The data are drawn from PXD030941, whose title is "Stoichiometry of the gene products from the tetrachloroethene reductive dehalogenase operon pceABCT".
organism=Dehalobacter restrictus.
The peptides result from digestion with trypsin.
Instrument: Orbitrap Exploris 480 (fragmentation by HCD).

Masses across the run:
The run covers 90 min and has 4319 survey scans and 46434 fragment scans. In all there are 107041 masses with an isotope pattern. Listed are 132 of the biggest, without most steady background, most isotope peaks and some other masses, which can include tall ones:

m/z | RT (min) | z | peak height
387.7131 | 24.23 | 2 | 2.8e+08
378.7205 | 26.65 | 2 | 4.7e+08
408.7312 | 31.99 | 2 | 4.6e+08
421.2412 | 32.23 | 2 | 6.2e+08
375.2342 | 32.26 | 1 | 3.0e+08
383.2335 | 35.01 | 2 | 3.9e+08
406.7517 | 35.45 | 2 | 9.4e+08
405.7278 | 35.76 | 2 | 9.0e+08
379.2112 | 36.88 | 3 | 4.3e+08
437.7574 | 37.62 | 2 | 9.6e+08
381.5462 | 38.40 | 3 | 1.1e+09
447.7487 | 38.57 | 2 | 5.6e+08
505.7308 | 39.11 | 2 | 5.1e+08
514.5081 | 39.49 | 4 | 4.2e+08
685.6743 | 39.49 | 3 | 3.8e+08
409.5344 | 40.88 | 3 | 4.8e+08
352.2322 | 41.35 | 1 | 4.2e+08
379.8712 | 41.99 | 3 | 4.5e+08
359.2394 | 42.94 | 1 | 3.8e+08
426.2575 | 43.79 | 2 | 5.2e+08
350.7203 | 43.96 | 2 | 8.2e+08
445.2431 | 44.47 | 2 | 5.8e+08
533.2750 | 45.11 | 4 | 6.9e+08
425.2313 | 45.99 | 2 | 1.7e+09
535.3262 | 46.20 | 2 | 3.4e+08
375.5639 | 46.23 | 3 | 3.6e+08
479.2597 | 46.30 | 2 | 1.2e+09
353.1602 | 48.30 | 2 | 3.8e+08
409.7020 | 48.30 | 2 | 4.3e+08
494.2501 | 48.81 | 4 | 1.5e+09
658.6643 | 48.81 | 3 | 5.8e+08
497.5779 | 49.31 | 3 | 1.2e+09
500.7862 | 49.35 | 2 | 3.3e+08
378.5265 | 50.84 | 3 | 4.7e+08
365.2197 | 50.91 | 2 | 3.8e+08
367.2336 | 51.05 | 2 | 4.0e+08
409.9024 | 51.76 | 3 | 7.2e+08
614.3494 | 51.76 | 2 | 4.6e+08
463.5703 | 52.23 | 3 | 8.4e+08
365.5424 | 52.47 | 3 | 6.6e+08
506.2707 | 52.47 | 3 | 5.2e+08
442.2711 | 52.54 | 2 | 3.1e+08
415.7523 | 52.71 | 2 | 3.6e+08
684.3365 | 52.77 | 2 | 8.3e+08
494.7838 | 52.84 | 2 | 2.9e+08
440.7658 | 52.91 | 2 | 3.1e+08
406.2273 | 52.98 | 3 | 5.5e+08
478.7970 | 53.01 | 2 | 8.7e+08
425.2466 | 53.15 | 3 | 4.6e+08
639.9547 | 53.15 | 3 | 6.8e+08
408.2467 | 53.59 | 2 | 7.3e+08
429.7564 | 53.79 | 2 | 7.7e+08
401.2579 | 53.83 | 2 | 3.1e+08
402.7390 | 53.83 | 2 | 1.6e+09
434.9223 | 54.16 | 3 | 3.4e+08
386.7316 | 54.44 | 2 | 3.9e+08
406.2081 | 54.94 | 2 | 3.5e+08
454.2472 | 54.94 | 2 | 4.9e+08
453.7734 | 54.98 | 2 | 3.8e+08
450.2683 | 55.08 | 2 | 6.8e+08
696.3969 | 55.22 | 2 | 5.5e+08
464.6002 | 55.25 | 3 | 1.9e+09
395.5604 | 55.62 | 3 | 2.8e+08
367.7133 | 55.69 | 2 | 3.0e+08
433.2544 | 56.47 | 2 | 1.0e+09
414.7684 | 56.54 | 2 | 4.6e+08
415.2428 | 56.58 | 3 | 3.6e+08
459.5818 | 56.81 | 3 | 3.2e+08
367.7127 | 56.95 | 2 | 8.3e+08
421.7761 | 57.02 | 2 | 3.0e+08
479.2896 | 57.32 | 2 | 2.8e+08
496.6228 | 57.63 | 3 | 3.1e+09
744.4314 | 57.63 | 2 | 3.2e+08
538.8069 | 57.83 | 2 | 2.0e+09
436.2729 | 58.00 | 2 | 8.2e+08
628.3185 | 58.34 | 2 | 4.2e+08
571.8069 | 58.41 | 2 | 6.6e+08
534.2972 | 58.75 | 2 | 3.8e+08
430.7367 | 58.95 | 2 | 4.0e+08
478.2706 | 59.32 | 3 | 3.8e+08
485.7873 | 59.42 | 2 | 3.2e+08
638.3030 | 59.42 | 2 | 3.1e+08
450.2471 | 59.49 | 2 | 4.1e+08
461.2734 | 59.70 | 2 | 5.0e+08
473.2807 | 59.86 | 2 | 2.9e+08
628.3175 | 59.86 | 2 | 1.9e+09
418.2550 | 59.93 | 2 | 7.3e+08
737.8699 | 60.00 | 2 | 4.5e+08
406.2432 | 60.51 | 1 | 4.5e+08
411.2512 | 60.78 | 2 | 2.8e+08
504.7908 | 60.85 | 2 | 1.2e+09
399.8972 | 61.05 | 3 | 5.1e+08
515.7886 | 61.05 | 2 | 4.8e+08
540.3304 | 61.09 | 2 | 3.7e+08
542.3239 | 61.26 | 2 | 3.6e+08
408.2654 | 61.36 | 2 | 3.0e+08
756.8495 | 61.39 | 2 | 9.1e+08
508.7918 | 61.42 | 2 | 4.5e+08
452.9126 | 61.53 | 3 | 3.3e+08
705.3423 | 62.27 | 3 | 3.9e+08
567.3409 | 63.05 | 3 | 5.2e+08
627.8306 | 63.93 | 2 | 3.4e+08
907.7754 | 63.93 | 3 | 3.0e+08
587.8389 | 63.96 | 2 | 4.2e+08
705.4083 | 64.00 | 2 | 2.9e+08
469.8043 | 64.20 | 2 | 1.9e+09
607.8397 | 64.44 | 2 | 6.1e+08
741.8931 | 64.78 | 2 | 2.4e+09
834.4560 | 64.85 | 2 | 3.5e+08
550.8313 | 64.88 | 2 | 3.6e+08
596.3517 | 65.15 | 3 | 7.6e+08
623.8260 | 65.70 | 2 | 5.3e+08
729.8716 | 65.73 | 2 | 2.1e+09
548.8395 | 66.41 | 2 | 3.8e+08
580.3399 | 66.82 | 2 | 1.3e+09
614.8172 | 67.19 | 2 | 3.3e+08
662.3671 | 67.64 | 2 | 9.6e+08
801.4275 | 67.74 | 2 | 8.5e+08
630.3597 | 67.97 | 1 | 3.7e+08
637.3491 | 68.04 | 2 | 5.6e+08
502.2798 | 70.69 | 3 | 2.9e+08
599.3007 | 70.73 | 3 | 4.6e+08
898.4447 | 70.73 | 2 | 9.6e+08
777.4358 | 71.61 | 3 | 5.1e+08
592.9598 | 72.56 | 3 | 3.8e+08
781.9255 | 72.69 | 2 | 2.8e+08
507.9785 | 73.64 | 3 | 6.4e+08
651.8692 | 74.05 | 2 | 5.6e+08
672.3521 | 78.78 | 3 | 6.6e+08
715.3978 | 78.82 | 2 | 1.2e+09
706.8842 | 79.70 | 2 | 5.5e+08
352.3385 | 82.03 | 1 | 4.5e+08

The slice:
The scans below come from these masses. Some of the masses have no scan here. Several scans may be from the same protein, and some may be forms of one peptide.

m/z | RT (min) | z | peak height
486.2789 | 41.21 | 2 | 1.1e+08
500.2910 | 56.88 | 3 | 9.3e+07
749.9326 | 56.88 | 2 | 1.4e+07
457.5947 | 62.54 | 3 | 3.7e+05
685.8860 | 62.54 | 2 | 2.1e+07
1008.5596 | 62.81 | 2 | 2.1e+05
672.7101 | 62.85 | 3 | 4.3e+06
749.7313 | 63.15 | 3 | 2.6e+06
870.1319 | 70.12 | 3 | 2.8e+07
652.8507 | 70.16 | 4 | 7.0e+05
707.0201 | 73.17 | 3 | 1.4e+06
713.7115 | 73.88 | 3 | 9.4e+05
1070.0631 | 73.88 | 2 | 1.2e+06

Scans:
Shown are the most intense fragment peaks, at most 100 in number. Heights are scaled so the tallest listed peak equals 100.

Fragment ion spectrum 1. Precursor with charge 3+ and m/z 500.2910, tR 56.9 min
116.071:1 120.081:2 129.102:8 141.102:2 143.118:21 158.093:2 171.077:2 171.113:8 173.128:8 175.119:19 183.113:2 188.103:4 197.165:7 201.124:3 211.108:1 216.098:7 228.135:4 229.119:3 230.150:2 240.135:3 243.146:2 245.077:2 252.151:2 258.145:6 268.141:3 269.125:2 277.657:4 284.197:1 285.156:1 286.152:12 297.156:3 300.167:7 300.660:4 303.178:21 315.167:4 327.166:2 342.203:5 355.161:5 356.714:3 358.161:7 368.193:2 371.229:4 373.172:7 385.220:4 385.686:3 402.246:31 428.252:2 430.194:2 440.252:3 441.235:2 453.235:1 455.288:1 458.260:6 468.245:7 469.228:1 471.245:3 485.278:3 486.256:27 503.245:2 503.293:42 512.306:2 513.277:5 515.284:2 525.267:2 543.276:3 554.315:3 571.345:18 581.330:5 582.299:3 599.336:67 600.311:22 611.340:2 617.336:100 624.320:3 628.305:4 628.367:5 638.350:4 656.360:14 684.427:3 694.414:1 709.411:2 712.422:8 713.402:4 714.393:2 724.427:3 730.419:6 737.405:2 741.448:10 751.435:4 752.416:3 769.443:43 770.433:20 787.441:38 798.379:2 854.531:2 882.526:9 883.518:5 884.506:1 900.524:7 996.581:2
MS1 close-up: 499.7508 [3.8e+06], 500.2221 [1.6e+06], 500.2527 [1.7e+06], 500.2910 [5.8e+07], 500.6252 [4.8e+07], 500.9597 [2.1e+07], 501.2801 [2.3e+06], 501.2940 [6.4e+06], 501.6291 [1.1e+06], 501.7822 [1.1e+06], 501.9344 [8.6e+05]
Candidates, best first: {"KEDLILGINTVQR": "firm"}
From: Beta sliding clamp (dnaN, A0A857DEU1)
Fragment ions:
y5 617.336
b5 599.336
b7 769.443
y4 503.293
y7 787.441
y3 402.246
b4 486.256
y5-NH3 600.311
y2 303.178
LG-CO internal 143.118
y1 175.119
a5 571.345
y2-NH3 286.152
a7 741.448
b8 882.526
b6 712.422
LG internal 171.113
TV-CO internal 173.128
b3 373.172
b4-H2O 468.245
y5-H2O++ 300.167
y8 900.524
NT internal 216.098
EDL internal 358.161
b2 258.145
y6 730.419
a4 458.260
b5-H2O 581.330
b3-H2O 355.161
DLI internal 342.203
NT-CO internal 188.103
IN internal 228.135
y5-NH3++ 300.660
b7-H2O 751.435
NTV internal 315.167
b2-H2O 240.135
a6 684.427
b6++ 356.714
NTV-H2O internal 297.156
y4-H2O 485.278
b7-NH3 752.416
DL internal 229.119
TV internal 201.124
EDLI internal 471.245
a2 230.150
a8 854.531
y4++ 252.151
ED internal 245.077
y1-NH3 158.093
TV-H2O internal 183.113
b9 996.581
y4-H2O++ 243.146
INTV internal 428.252
b6-H2O 694.414
GIN internal 285.156
ILG internal 284.197
DLIL internal 455.288
b4-NH3 469.228

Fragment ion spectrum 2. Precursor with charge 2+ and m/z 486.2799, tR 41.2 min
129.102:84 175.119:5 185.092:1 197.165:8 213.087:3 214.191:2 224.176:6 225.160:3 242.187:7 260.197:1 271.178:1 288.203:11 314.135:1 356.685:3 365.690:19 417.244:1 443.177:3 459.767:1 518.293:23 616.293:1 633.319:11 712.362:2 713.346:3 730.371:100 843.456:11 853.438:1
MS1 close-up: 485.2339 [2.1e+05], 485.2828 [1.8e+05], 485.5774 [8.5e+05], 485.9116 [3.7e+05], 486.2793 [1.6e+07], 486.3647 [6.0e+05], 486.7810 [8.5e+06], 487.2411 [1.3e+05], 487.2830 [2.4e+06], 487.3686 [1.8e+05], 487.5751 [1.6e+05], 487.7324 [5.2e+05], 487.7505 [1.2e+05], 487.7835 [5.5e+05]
Candidates, best first: {"KLPDTEIR": "firm"}
From: Beta sliding clamp (dnaN, A0A857DEU1)
Fragment ions:
y6 730.371
y4 518.293
y6++ 365.690
y5 633.319
y7 843.456
y2 288.203
b2 242.187
b2-H2O 224.176
y1 175.119
PDTE internal 443.177
PD internal 213.087
y6-H2O++ 356.685
y6-NH3 713.346
b2-NH3 225.160
a2 214.191
y6-H2O 712.362
PD-CO internal 185.092
y3 417.244
PDT internal 314.135
y2-NH3 271.178
y5-NH3 616.293

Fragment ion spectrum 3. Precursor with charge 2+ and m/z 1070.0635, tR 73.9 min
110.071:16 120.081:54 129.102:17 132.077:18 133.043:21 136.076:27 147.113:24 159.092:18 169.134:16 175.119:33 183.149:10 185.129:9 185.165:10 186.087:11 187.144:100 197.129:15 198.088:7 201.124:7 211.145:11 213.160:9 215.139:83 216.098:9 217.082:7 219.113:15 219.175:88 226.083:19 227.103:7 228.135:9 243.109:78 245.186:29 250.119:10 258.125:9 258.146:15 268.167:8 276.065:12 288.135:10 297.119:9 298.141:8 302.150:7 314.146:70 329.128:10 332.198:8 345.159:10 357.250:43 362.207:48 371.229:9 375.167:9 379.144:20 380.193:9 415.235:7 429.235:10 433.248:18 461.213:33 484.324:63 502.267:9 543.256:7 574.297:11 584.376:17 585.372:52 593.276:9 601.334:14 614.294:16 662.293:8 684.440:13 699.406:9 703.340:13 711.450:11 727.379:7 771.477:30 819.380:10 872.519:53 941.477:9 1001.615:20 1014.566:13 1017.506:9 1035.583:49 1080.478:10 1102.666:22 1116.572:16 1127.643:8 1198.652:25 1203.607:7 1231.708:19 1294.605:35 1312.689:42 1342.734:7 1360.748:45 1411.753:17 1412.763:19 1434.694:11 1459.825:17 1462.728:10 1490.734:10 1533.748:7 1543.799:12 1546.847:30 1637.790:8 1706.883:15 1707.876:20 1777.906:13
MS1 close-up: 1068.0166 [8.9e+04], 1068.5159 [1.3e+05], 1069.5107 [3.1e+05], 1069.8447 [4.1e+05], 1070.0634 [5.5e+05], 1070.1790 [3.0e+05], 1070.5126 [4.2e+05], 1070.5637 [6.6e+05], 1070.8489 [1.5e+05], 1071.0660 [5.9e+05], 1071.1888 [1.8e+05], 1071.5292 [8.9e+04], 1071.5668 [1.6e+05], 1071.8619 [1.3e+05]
Candidates, best first: {"TIFAC[Carbamidomethyl]SVEETRPVFTGVLL": "firm"}
From: Beta sliding clamp (dnaN, A0A857DEU1)
Fragment ions:
a2 187.144
b2 215.139
imm. F 120.081
b3 362.207
y12 1360.748
b11 1294.605
y14 1546.847
y2 245.186
y10 1102.666
imm. C(cam) 133.043
y15 isotope 1707.876
y9 1001.615
FAC[Carbamidomethyl] internal 379.144
y11 1231.708
b4 433.248
y13 1459.825
b2-H2O 197.129
y15 1706.883
TGV internal 258.146
PVFTGV internal 601.334
y16 1777.906
a13 1462.728
b13 1490.734
TGVL internal 371.229
PVFTG internal 502.267
b5 593.276
b6-H2O 662.293
IFA internal 332.198
b14 1637.790
b4-H2O 415.235
y12-H2O 1342.734

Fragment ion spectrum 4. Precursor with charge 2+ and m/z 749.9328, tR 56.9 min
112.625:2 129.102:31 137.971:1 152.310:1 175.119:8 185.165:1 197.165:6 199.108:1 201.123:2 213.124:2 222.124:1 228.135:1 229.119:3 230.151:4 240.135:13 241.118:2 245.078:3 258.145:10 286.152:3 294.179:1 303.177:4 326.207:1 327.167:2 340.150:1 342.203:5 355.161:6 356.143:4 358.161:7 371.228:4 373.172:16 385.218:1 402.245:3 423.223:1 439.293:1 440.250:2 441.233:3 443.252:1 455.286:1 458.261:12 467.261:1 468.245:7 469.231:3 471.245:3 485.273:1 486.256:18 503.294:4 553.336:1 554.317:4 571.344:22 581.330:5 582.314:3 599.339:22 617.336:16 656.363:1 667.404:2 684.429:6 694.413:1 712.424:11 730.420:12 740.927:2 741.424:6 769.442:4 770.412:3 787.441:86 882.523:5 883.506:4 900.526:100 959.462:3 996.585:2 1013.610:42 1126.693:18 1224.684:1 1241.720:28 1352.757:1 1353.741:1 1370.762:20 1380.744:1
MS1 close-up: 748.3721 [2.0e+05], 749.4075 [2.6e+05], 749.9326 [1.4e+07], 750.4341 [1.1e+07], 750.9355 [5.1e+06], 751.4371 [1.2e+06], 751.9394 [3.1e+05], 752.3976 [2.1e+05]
The same neutral mass as scan 1, in a different charge state and at about the same time. Shared peaks include scan 1's y1, y2, y3, y4, y5, y6, y7 and y8.
Candidates, best first: {"KEDLILGINTVQR": "firm"}
From: Beta sliding clamp (dnaN, A0A857DEU1)
Fragment ions:
y8 900.526
y7 787.441
y9 1013.610
y11 1241.720
b5 599.339
a5 571.344
y12 1370.762
y10 1126.693
b4 486.256
b3 373.172
y5 617.336
b2-H2O 240.135
y6 730.420
a4 458.261
b6 712.424
b2 258.145
y1 175.119
EDL internal 358.161
b4-H2O 468.245
prec-NH3++ 741.424
a6 684.429
b3-H2O 355.161
DLI internal 342.203
b5-H2O 581.330
b8 882.523
y2 303.177
b3-NH3 356.143
b7 769.442
y4 503.294
y8-NH3 883.506
a2 230.151
b4-NH3 469.231
EDLI internal 471.245
y7-NH3 770.412
ED internal 245.078
b5-NH3 582.314
y3 402.245
DL internal 229.119
y2-NH3 286.152
b2-NH3 241.118
prec-H2O++ 740.927
TV internal 201.123
y12-NH3 1353.741
DLIL internal 455.286
IN internal 228.135
EDL-H2O internal 340.150
b6-H2O 694.413
y12-H2O 1352.757
y11-NH3 1224.684
y3-NH3 385.218

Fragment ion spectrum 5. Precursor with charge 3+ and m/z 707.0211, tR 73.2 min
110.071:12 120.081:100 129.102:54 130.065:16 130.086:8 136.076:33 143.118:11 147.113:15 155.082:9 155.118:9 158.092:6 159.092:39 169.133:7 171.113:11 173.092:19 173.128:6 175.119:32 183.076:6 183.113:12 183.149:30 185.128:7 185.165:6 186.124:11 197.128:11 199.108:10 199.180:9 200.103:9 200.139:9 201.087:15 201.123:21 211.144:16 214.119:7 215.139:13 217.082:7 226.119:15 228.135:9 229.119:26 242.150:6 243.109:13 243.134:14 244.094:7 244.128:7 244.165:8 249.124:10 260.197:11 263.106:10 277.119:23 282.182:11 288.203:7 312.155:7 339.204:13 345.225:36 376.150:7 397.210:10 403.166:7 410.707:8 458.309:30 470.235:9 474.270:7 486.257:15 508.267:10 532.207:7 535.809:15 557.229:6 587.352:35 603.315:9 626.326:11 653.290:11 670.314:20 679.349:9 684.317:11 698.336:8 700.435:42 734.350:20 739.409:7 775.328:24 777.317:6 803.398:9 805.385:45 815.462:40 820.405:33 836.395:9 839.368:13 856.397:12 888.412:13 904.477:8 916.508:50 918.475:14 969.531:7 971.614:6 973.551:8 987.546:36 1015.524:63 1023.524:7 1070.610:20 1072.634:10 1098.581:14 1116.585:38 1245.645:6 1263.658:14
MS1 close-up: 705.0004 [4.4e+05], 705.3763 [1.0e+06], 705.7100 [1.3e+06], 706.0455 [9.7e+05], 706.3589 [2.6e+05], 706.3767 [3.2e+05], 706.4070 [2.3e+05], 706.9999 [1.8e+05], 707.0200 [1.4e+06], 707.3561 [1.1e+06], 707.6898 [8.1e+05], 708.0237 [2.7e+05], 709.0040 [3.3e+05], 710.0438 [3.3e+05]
Candidates, best first: {"AENQNLWFEATDLEIGIR": "firm"}
From: Beta sliding clamp (dnaN, A0A857DEU1)
Fragment ions:
imm. F 120.081
y8 916.508
y6 700.435
y7 815.462
imm. W 159.092
y10 1116.585
y3 345.225
y9 987.546
y5 587.352
y1 175.119
y4 458.309
b6 670.314
a2 173.092
b2 201.087
y11 1263.658
y10-H2O 1098.581
b7-NH3 839.368
b7 856.397
b6-NH3 653.290
NQNL internal 470.235
y9-H2O 969.531
y2 288.203
b2-H2O 183.076
b5 557.229
y1-NH3 158.092
y11-H2O 1245.645

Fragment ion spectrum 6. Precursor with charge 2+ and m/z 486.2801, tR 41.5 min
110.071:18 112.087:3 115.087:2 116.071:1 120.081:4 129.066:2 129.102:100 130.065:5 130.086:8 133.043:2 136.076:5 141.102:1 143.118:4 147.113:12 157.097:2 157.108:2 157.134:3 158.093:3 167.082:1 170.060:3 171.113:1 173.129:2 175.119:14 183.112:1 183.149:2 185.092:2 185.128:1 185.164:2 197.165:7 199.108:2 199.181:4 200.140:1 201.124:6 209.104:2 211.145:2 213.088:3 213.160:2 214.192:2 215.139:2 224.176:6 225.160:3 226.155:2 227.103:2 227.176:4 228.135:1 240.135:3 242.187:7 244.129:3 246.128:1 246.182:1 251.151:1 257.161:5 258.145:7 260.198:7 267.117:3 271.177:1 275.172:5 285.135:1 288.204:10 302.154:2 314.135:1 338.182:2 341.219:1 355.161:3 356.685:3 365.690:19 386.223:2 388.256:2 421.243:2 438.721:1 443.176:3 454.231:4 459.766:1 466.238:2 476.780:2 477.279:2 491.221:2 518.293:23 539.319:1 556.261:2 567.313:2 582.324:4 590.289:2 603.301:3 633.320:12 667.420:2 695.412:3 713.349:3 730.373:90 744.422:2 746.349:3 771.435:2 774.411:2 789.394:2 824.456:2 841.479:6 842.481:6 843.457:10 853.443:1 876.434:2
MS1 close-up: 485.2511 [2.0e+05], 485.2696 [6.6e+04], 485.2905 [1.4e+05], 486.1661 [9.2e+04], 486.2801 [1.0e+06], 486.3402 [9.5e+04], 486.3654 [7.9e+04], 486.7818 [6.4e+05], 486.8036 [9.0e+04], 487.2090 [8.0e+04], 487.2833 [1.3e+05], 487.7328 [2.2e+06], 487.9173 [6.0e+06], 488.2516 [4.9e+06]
Same precursor as scan 2 and at about the same time. Recurring here: scan 2's b2, y1, y2, y4, y5, y6, y6++ and y7.
Candidates, best first: {"KLPDTEIR": "firm"}
From: Beta sliding clamp (dnaN, A0A857DEU1)
Fragment ions:
y6 730.373
y4 518.293
y6++ 365.690
y1 175.119
y5 633.320
y7 843.457
y2 288.204
b2 242.187
b2-H2O 224.176
PDTE internal 443.176
y6-NH3 713.349
imm. R-NH3 112.087
y1-NH3 158.093
b2-NH3 225.160
y6-H2O++ 356.685
prec-H2O++ 477.279
y1-H2O 157.108
a2 214.192
PDTEI internal 556.261
y2-NH3 271.177
PDT internal 314.135

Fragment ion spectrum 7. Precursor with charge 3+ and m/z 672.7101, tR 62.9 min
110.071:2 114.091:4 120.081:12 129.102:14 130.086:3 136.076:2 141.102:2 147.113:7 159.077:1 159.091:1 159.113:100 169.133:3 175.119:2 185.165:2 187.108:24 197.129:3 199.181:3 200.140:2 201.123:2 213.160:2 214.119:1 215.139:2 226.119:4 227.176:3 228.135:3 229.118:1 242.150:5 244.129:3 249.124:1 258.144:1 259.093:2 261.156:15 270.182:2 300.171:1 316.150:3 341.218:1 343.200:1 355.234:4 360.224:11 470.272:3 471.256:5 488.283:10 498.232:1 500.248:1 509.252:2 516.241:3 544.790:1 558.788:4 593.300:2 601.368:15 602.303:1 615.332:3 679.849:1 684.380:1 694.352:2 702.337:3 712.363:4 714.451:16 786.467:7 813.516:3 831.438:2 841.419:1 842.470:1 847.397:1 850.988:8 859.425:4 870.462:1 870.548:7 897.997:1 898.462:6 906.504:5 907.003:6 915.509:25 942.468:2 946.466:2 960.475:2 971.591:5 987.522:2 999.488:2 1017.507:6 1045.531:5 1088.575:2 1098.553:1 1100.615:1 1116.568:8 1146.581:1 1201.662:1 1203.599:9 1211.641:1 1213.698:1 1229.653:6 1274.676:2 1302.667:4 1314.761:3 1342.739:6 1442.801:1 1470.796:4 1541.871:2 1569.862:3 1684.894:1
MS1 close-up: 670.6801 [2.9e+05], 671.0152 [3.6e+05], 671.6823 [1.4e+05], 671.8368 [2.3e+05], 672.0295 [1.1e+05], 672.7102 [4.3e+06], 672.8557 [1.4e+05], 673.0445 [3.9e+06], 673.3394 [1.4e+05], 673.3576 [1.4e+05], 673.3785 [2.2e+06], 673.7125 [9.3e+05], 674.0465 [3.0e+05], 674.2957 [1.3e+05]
Candidates, best first: {"SVEETRPVFTGVLLQVNK": "firm"}
From: Beta sliding clamp (dnaN, A0A857DEU1)
Fragment ions:
a2 159.113
y16++ 915.509
b2 187.108
y6 714.451
y2 261.156
y5 601.368
y1-H2O 129.102
imm. F 120.081
y3 360.224
y4 488.283
b11 1203.599
y15++ 850.988
y8 870.548
y1 147.113
y14++ 786.467
b8 898.462
y16-NH3++ 907.003
b9 1045.531
LQ internal 242.150
y4-NH3 471.256
y16-H2O++ 906.504
y9 971.591
b12 1302.667
LLQ internal 355.234
b6 702.337
b3 316.150
y7 813.516
y2-NH3 244.129
EETR internal 516.241
PV-CO internal 169.133
y1-NH3 130.086
y4-H2O 470.272
PV internal 197.129
LL-CO internal 199.181
QV internal 228.135
LL internal 227.176
a12 1274.676
QV-CO internal 200.140
VL internal 213.160
VL-CO internal 185.165
b11-H2O++ 593.300
GVL internal 270.182
EE internal 259.093
VE-CO internal 201.123
y15-NH3++ 842.470
TGV internal 258.144
a8 870.462
b11++ 602.303
LQV internal 341.218
VE internal 229.118
TG internal 159.077
y3-NH3 343.200
b10 1146.581
VN internal 214.119
FT internal 249.124

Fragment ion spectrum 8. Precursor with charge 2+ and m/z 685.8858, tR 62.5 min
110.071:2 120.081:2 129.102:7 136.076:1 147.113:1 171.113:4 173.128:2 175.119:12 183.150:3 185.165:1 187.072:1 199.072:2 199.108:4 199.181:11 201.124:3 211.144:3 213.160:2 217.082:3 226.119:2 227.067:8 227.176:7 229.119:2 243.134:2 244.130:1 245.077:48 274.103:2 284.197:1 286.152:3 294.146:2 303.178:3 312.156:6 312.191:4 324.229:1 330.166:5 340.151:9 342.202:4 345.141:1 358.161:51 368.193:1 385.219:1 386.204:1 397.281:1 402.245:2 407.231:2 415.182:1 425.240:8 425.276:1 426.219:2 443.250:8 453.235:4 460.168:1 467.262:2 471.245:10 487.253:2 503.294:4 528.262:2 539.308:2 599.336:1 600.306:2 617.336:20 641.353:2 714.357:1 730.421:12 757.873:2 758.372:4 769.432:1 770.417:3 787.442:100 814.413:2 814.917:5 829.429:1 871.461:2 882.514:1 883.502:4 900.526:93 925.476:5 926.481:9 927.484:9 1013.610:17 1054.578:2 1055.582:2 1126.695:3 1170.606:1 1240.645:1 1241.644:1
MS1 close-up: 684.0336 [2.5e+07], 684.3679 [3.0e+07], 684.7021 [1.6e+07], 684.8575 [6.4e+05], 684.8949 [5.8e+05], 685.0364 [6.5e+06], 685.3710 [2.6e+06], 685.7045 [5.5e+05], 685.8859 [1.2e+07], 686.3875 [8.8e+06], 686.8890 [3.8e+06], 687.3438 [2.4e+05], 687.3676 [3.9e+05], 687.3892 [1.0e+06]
Against scan 4, this peptide measures about 128.09 Da lighter. Shared peaks include scan 4's y3, y4, y5, y6, y7, y8, y9 and y10. Moved by the same mass: scan 4's b3 to 245.077 (b2 here), b4 to 358.161 (b3 here), b5 to 471.245 (b4 here), b7 to 641.353 (b6 here).
Candidates, best first: {"EDLILGINTVQR": "firm"}
From: Beta sliding clamp (dnaN, A0A857DEU1)
Fragment ions:
y7 787.442
y8 900.526
b3 358.161
b2 245.077
y5 617.336
y9 1013.610
y6 730.421
y1 175.119
LI-CO internal 199.181
b4 471.245
b3-H2O 340.151
b2-H2O 227.067
a4 443.250
LI internal 227.176
a3 330.166
b4-H2O 453.235
y4 503.294
y8-NH3 883.502
DLI internal 342.202
LG internal 171.113
y7-NH3 770.417
y2-NH3 286.152
y2 303.178
TV internal 201.124
a2 217.082
y10 1126.695
DL internal 229.119
y3 402.245
y5-NH3 600.306
TV-CO internal 173.128
b6 641.353
y7-H2O 769.432
LILG internal 397.281
y8-H2O 882.514
y3-NH3 385.219
ILG internal 284.197
GINT internal 386.204

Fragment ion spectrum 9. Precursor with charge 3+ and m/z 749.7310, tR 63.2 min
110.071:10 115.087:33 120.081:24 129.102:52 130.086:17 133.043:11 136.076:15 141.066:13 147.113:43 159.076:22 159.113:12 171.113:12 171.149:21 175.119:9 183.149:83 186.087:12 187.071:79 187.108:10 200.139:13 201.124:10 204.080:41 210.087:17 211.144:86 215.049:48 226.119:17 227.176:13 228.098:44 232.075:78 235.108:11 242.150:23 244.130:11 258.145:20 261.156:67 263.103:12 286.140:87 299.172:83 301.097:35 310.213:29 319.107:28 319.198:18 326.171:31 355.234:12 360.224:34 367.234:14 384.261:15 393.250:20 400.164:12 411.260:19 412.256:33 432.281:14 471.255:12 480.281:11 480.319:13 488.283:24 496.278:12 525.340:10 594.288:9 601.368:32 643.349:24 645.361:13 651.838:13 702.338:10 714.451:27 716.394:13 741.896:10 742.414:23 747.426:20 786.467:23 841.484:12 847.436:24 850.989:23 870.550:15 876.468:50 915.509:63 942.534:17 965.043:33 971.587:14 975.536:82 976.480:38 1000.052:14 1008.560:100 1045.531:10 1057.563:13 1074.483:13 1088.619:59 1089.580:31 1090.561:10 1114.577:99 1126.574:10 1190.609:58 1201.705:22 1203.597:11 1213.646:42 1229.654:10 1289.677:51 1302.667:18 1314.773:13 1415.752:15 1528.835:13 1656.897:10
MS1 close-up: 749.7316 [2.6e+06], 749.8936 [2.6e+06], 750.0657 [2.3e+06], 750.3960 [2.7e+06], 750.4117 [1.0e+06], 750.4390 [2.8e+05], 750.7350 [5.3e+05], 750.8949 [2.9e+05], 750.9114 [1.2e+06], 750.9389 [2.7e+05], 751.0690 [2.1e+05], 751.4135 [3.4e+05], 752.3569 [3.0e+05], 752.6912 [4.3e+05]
Against scan 7, the neutral mass is about 231.06 Da heavier. Shared peaks include that scan's y3, y4, y5, y6, y9, y14++, y15++ and y16++.
Candidates, best first: {"AC[Carbamidomethyl]SVEETRPVFTGVLLQVNK": "firm"}
From: Beta sliding clamp (dnaN, A0A857DEU1)
Fragment ions:
y18++ 1008.560
b2 232.075
y2 261.156
y16++ 915.509
y1-H2O 129.102
y1 147.113
a2 204.080
b3-H2O 301.097
y3 360.224
y17++ 965.043
y5 601.368
b3 319.107
y6 714.451
y4 488.283
imm. F 120.081
y15++ 850.989
y14++ 786.467
TGV internal 258.145
y1-NH3 130.086
y9 971.587
y18-NH3++ 1000.052
y12 1314.773
b4-H2O 400.164
y4-NH3 471.255
LLQ internal 355.234
y2-NH3 244.130
imm. C(cam) 133.043

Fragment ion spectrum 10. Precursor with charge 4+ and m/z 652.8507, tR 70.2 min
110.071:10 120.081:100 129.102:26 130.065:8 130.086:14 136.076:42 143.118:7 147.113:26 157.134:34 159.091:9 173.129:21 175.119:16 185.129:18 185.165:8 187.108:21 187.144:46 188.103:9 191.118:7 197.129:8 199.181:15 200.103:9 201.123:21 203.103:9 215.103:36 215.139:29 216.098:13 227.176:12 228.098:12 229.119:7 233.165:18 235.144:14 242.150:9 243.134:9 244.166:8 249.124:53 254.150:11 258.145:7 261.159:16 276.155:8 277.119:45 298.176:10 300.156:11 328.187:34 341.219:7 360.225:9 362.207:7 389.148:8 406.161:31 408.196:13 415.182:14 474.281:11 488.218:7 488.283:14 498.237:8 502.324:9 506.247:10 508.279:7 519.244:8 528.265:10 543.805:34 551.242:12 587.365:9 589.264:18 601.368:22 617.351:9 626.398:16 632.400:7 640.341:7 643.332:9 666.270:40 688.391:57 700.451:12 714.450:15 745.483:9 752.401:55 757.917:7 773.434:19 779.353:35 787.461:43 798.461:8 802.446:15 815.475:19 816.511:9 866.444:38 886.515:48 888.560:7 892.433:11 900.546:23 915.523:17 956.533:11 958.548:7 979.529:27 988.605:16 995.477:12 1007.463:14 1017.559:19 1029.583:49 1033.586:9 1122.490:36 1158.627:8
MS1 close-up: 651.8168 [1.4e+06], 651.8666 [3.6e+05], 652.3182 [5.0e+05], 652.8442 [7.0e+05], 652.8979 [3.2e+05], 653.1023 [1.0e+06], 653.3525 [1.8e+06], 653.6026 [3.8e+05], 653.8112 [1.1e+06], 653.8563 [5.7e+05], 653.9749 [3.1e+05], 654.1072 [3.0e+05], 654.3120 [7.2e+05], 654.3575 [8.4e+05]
Against scan 9, the neutral mass is about 361.20 Da heavier. Recurring here: scan 9's y1, y2, y3, y4, y5 and y6.
Candidates, best first: {"TIFAC[Carbamidomethyl]SVEETRPVFTGVLLQVNK": "good"}
From: Beta sliding clamp (dnaN, A0A857DEU1)
Fragment ions:
imm. F 120.081
a2 187.144
b2 215.139
y1-H2O 129.102
y1 147.113
y5 601.368
y2 261.159
y6 714.450
y4 488.283
y1-NH3 130.086
y17-NH3++ 956.533
y3 360.225
b2-H2O 197.129
b3 362.207
Likely co-fragmented peptide: FEELVADLIEK, charge 2, m/z 653.35; its peaks: y2 276.155, b2 277.119, b3 406.161, y4 502.324, b4 519.244, y5 617.351, y6 688.391, y7 787.461, y8 900.546, y9 1029.583, y10 1158.627

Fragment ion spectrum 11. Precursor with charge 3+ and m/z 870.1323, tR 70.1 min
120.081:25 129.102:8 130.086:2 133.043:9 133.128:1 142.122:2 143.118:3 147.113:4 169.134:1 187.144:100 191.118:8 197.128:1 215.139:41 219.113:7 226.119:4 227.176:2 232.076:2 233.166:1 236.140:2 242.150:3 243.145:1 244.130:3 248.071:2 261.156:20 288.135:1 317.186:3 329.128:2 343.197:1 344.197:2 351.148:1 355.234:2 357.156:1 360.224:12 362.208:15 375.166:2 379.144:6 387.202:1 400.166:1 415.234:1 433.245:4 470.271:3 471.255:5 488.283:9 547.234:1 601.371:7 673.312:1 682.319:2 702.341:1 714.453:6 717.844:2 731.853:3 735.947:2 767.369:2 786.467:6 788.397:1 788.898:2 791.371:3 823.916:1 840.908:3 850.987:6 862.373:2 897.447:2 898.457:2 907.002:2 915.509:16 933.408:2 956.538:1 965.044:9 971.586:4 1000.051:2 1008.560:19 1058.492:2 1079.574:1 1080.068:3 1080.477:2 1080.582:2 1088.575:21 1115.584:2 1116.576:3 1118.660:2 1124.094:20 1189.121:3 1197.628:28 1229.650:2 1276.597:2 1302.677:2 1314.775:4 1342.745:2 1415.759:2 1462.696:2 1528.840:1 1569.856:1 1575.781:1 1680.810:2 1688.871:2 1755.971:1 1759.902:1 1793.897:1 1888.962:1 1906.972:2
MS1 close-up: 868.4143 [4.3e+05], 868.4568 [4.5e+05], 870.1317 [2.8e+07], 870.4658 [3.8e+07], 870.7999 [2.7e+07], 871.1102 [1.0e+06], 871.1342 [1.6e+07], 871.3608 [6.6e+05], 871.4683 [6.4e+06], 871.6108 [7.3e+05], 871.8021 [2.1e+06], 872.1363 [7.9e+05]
The same neutral mass as scan 10, at another charge and at about the same time. Recurring here: that scan's b2, b3, y1, y2, y3, y4, y5 and y6.
Candidates, best first: {"TIFAC[Carbamidomethyl]SVEETRPVFTGVLLQVNK": "firm"}
From: Beta sliding clamp (dnaN, A0A857DEU1)
Fragment ions:
a2 187.144
b2 215.139
y21++ 1197.628
imm. F 120.081
y19++ 1088.575
y2 261.156
y20++ 1124.094
y18++ 1008.560
y16++ 915.509
b3 362.208
y3 360.224
imm. C(cam) 133.043
y17++ 965.044
y4 488.283
FA-CO internal 191.118
y1-H2O 129.102
y5 601.371
FA internal 219.113
FAC[Carbamidomethyl] internal 379.144
y15++ 850.987
y14++ 786.467
y6 714.453
y4-NH3 471.255
y12 1314.775
y1 147.113
b4 433.245
y9 971.586
y2-NH3 244.130
b20-NH3++ 1116.576
LQ internal 242.150
y19-NH3++ 1080.068
y4-H2O 470.271
y21-NH3++ 1189.121
LLQ internal 355.234
b11-H2O 1276.597
y10 1118.660
y18-NH3++ 1000.051
C[Carbamidomethyl]S internal 248.071
AC[Carbamidomethyl] internal 232.076
y16-NH3++ 907.002
b3-H2O 344.197
y20-NH3++ 1115.584
y13++ 735.947
LL internal 227.176
y1-NH3 130.086
y17-NH3++ 956.538
y2-H2O 243.145
y3-NH3 343.197
y19-H2O++ 1079.574
b4-H2O 415.234
b2-H2O 197.128

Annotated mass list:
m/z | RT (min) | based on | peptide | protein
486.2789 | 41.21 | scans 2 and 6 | KLPDTEIR | dnaN
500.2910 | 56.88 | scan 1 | KEDLILGINTVQR | dnaN
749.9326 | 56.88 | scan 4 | KEDLILGINTVQR | dnaN
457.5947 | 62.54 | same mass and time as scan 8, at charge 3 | EDLILGINTVQR | dnaN
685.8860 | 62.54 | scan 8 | EDLILGINTVQR | dnaN
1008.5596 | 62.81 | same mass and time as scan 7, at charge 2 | SVEETRPVFTGVLLQVNK | dnaN
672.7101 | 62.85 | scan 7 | SVEETRPVFTGVLLQVNK | dnaN
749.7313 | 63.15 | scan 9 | AC[Carbamidomethyl]SVEETRPVFTGVLLQVNK | dnaN
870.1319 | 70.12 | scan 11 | TIFAC[Carbamidomethyl]SVEETRPVFTGVLLQVNK | dnaN
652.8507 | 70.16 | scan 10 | TIFAC[Carbamidomethyl]SVEETRPVFTGVLLQVNK | dnaN
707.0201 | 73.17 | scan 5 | AENQNLWFEATDLEIGIR | dnaN
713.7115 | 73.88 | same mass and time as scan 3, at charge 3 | TIFAC[Carbamidomethyl]SVEETRPVFTGVLL | dnaN
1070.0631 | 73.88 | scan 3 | TIFAC[Carbamidomethyl]SVEETRPVFTGVLL | dnaN

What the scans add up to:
- Scans 1, 2, 3, 4, 5, 6, 7, 8, 9, 10 and 11: 8 peptides of Beta sliding clamp (dnaN, A0A857DEU1). These scans cover residues 7-19, 37-54, 80-87 and 140-162 of its 365 residues.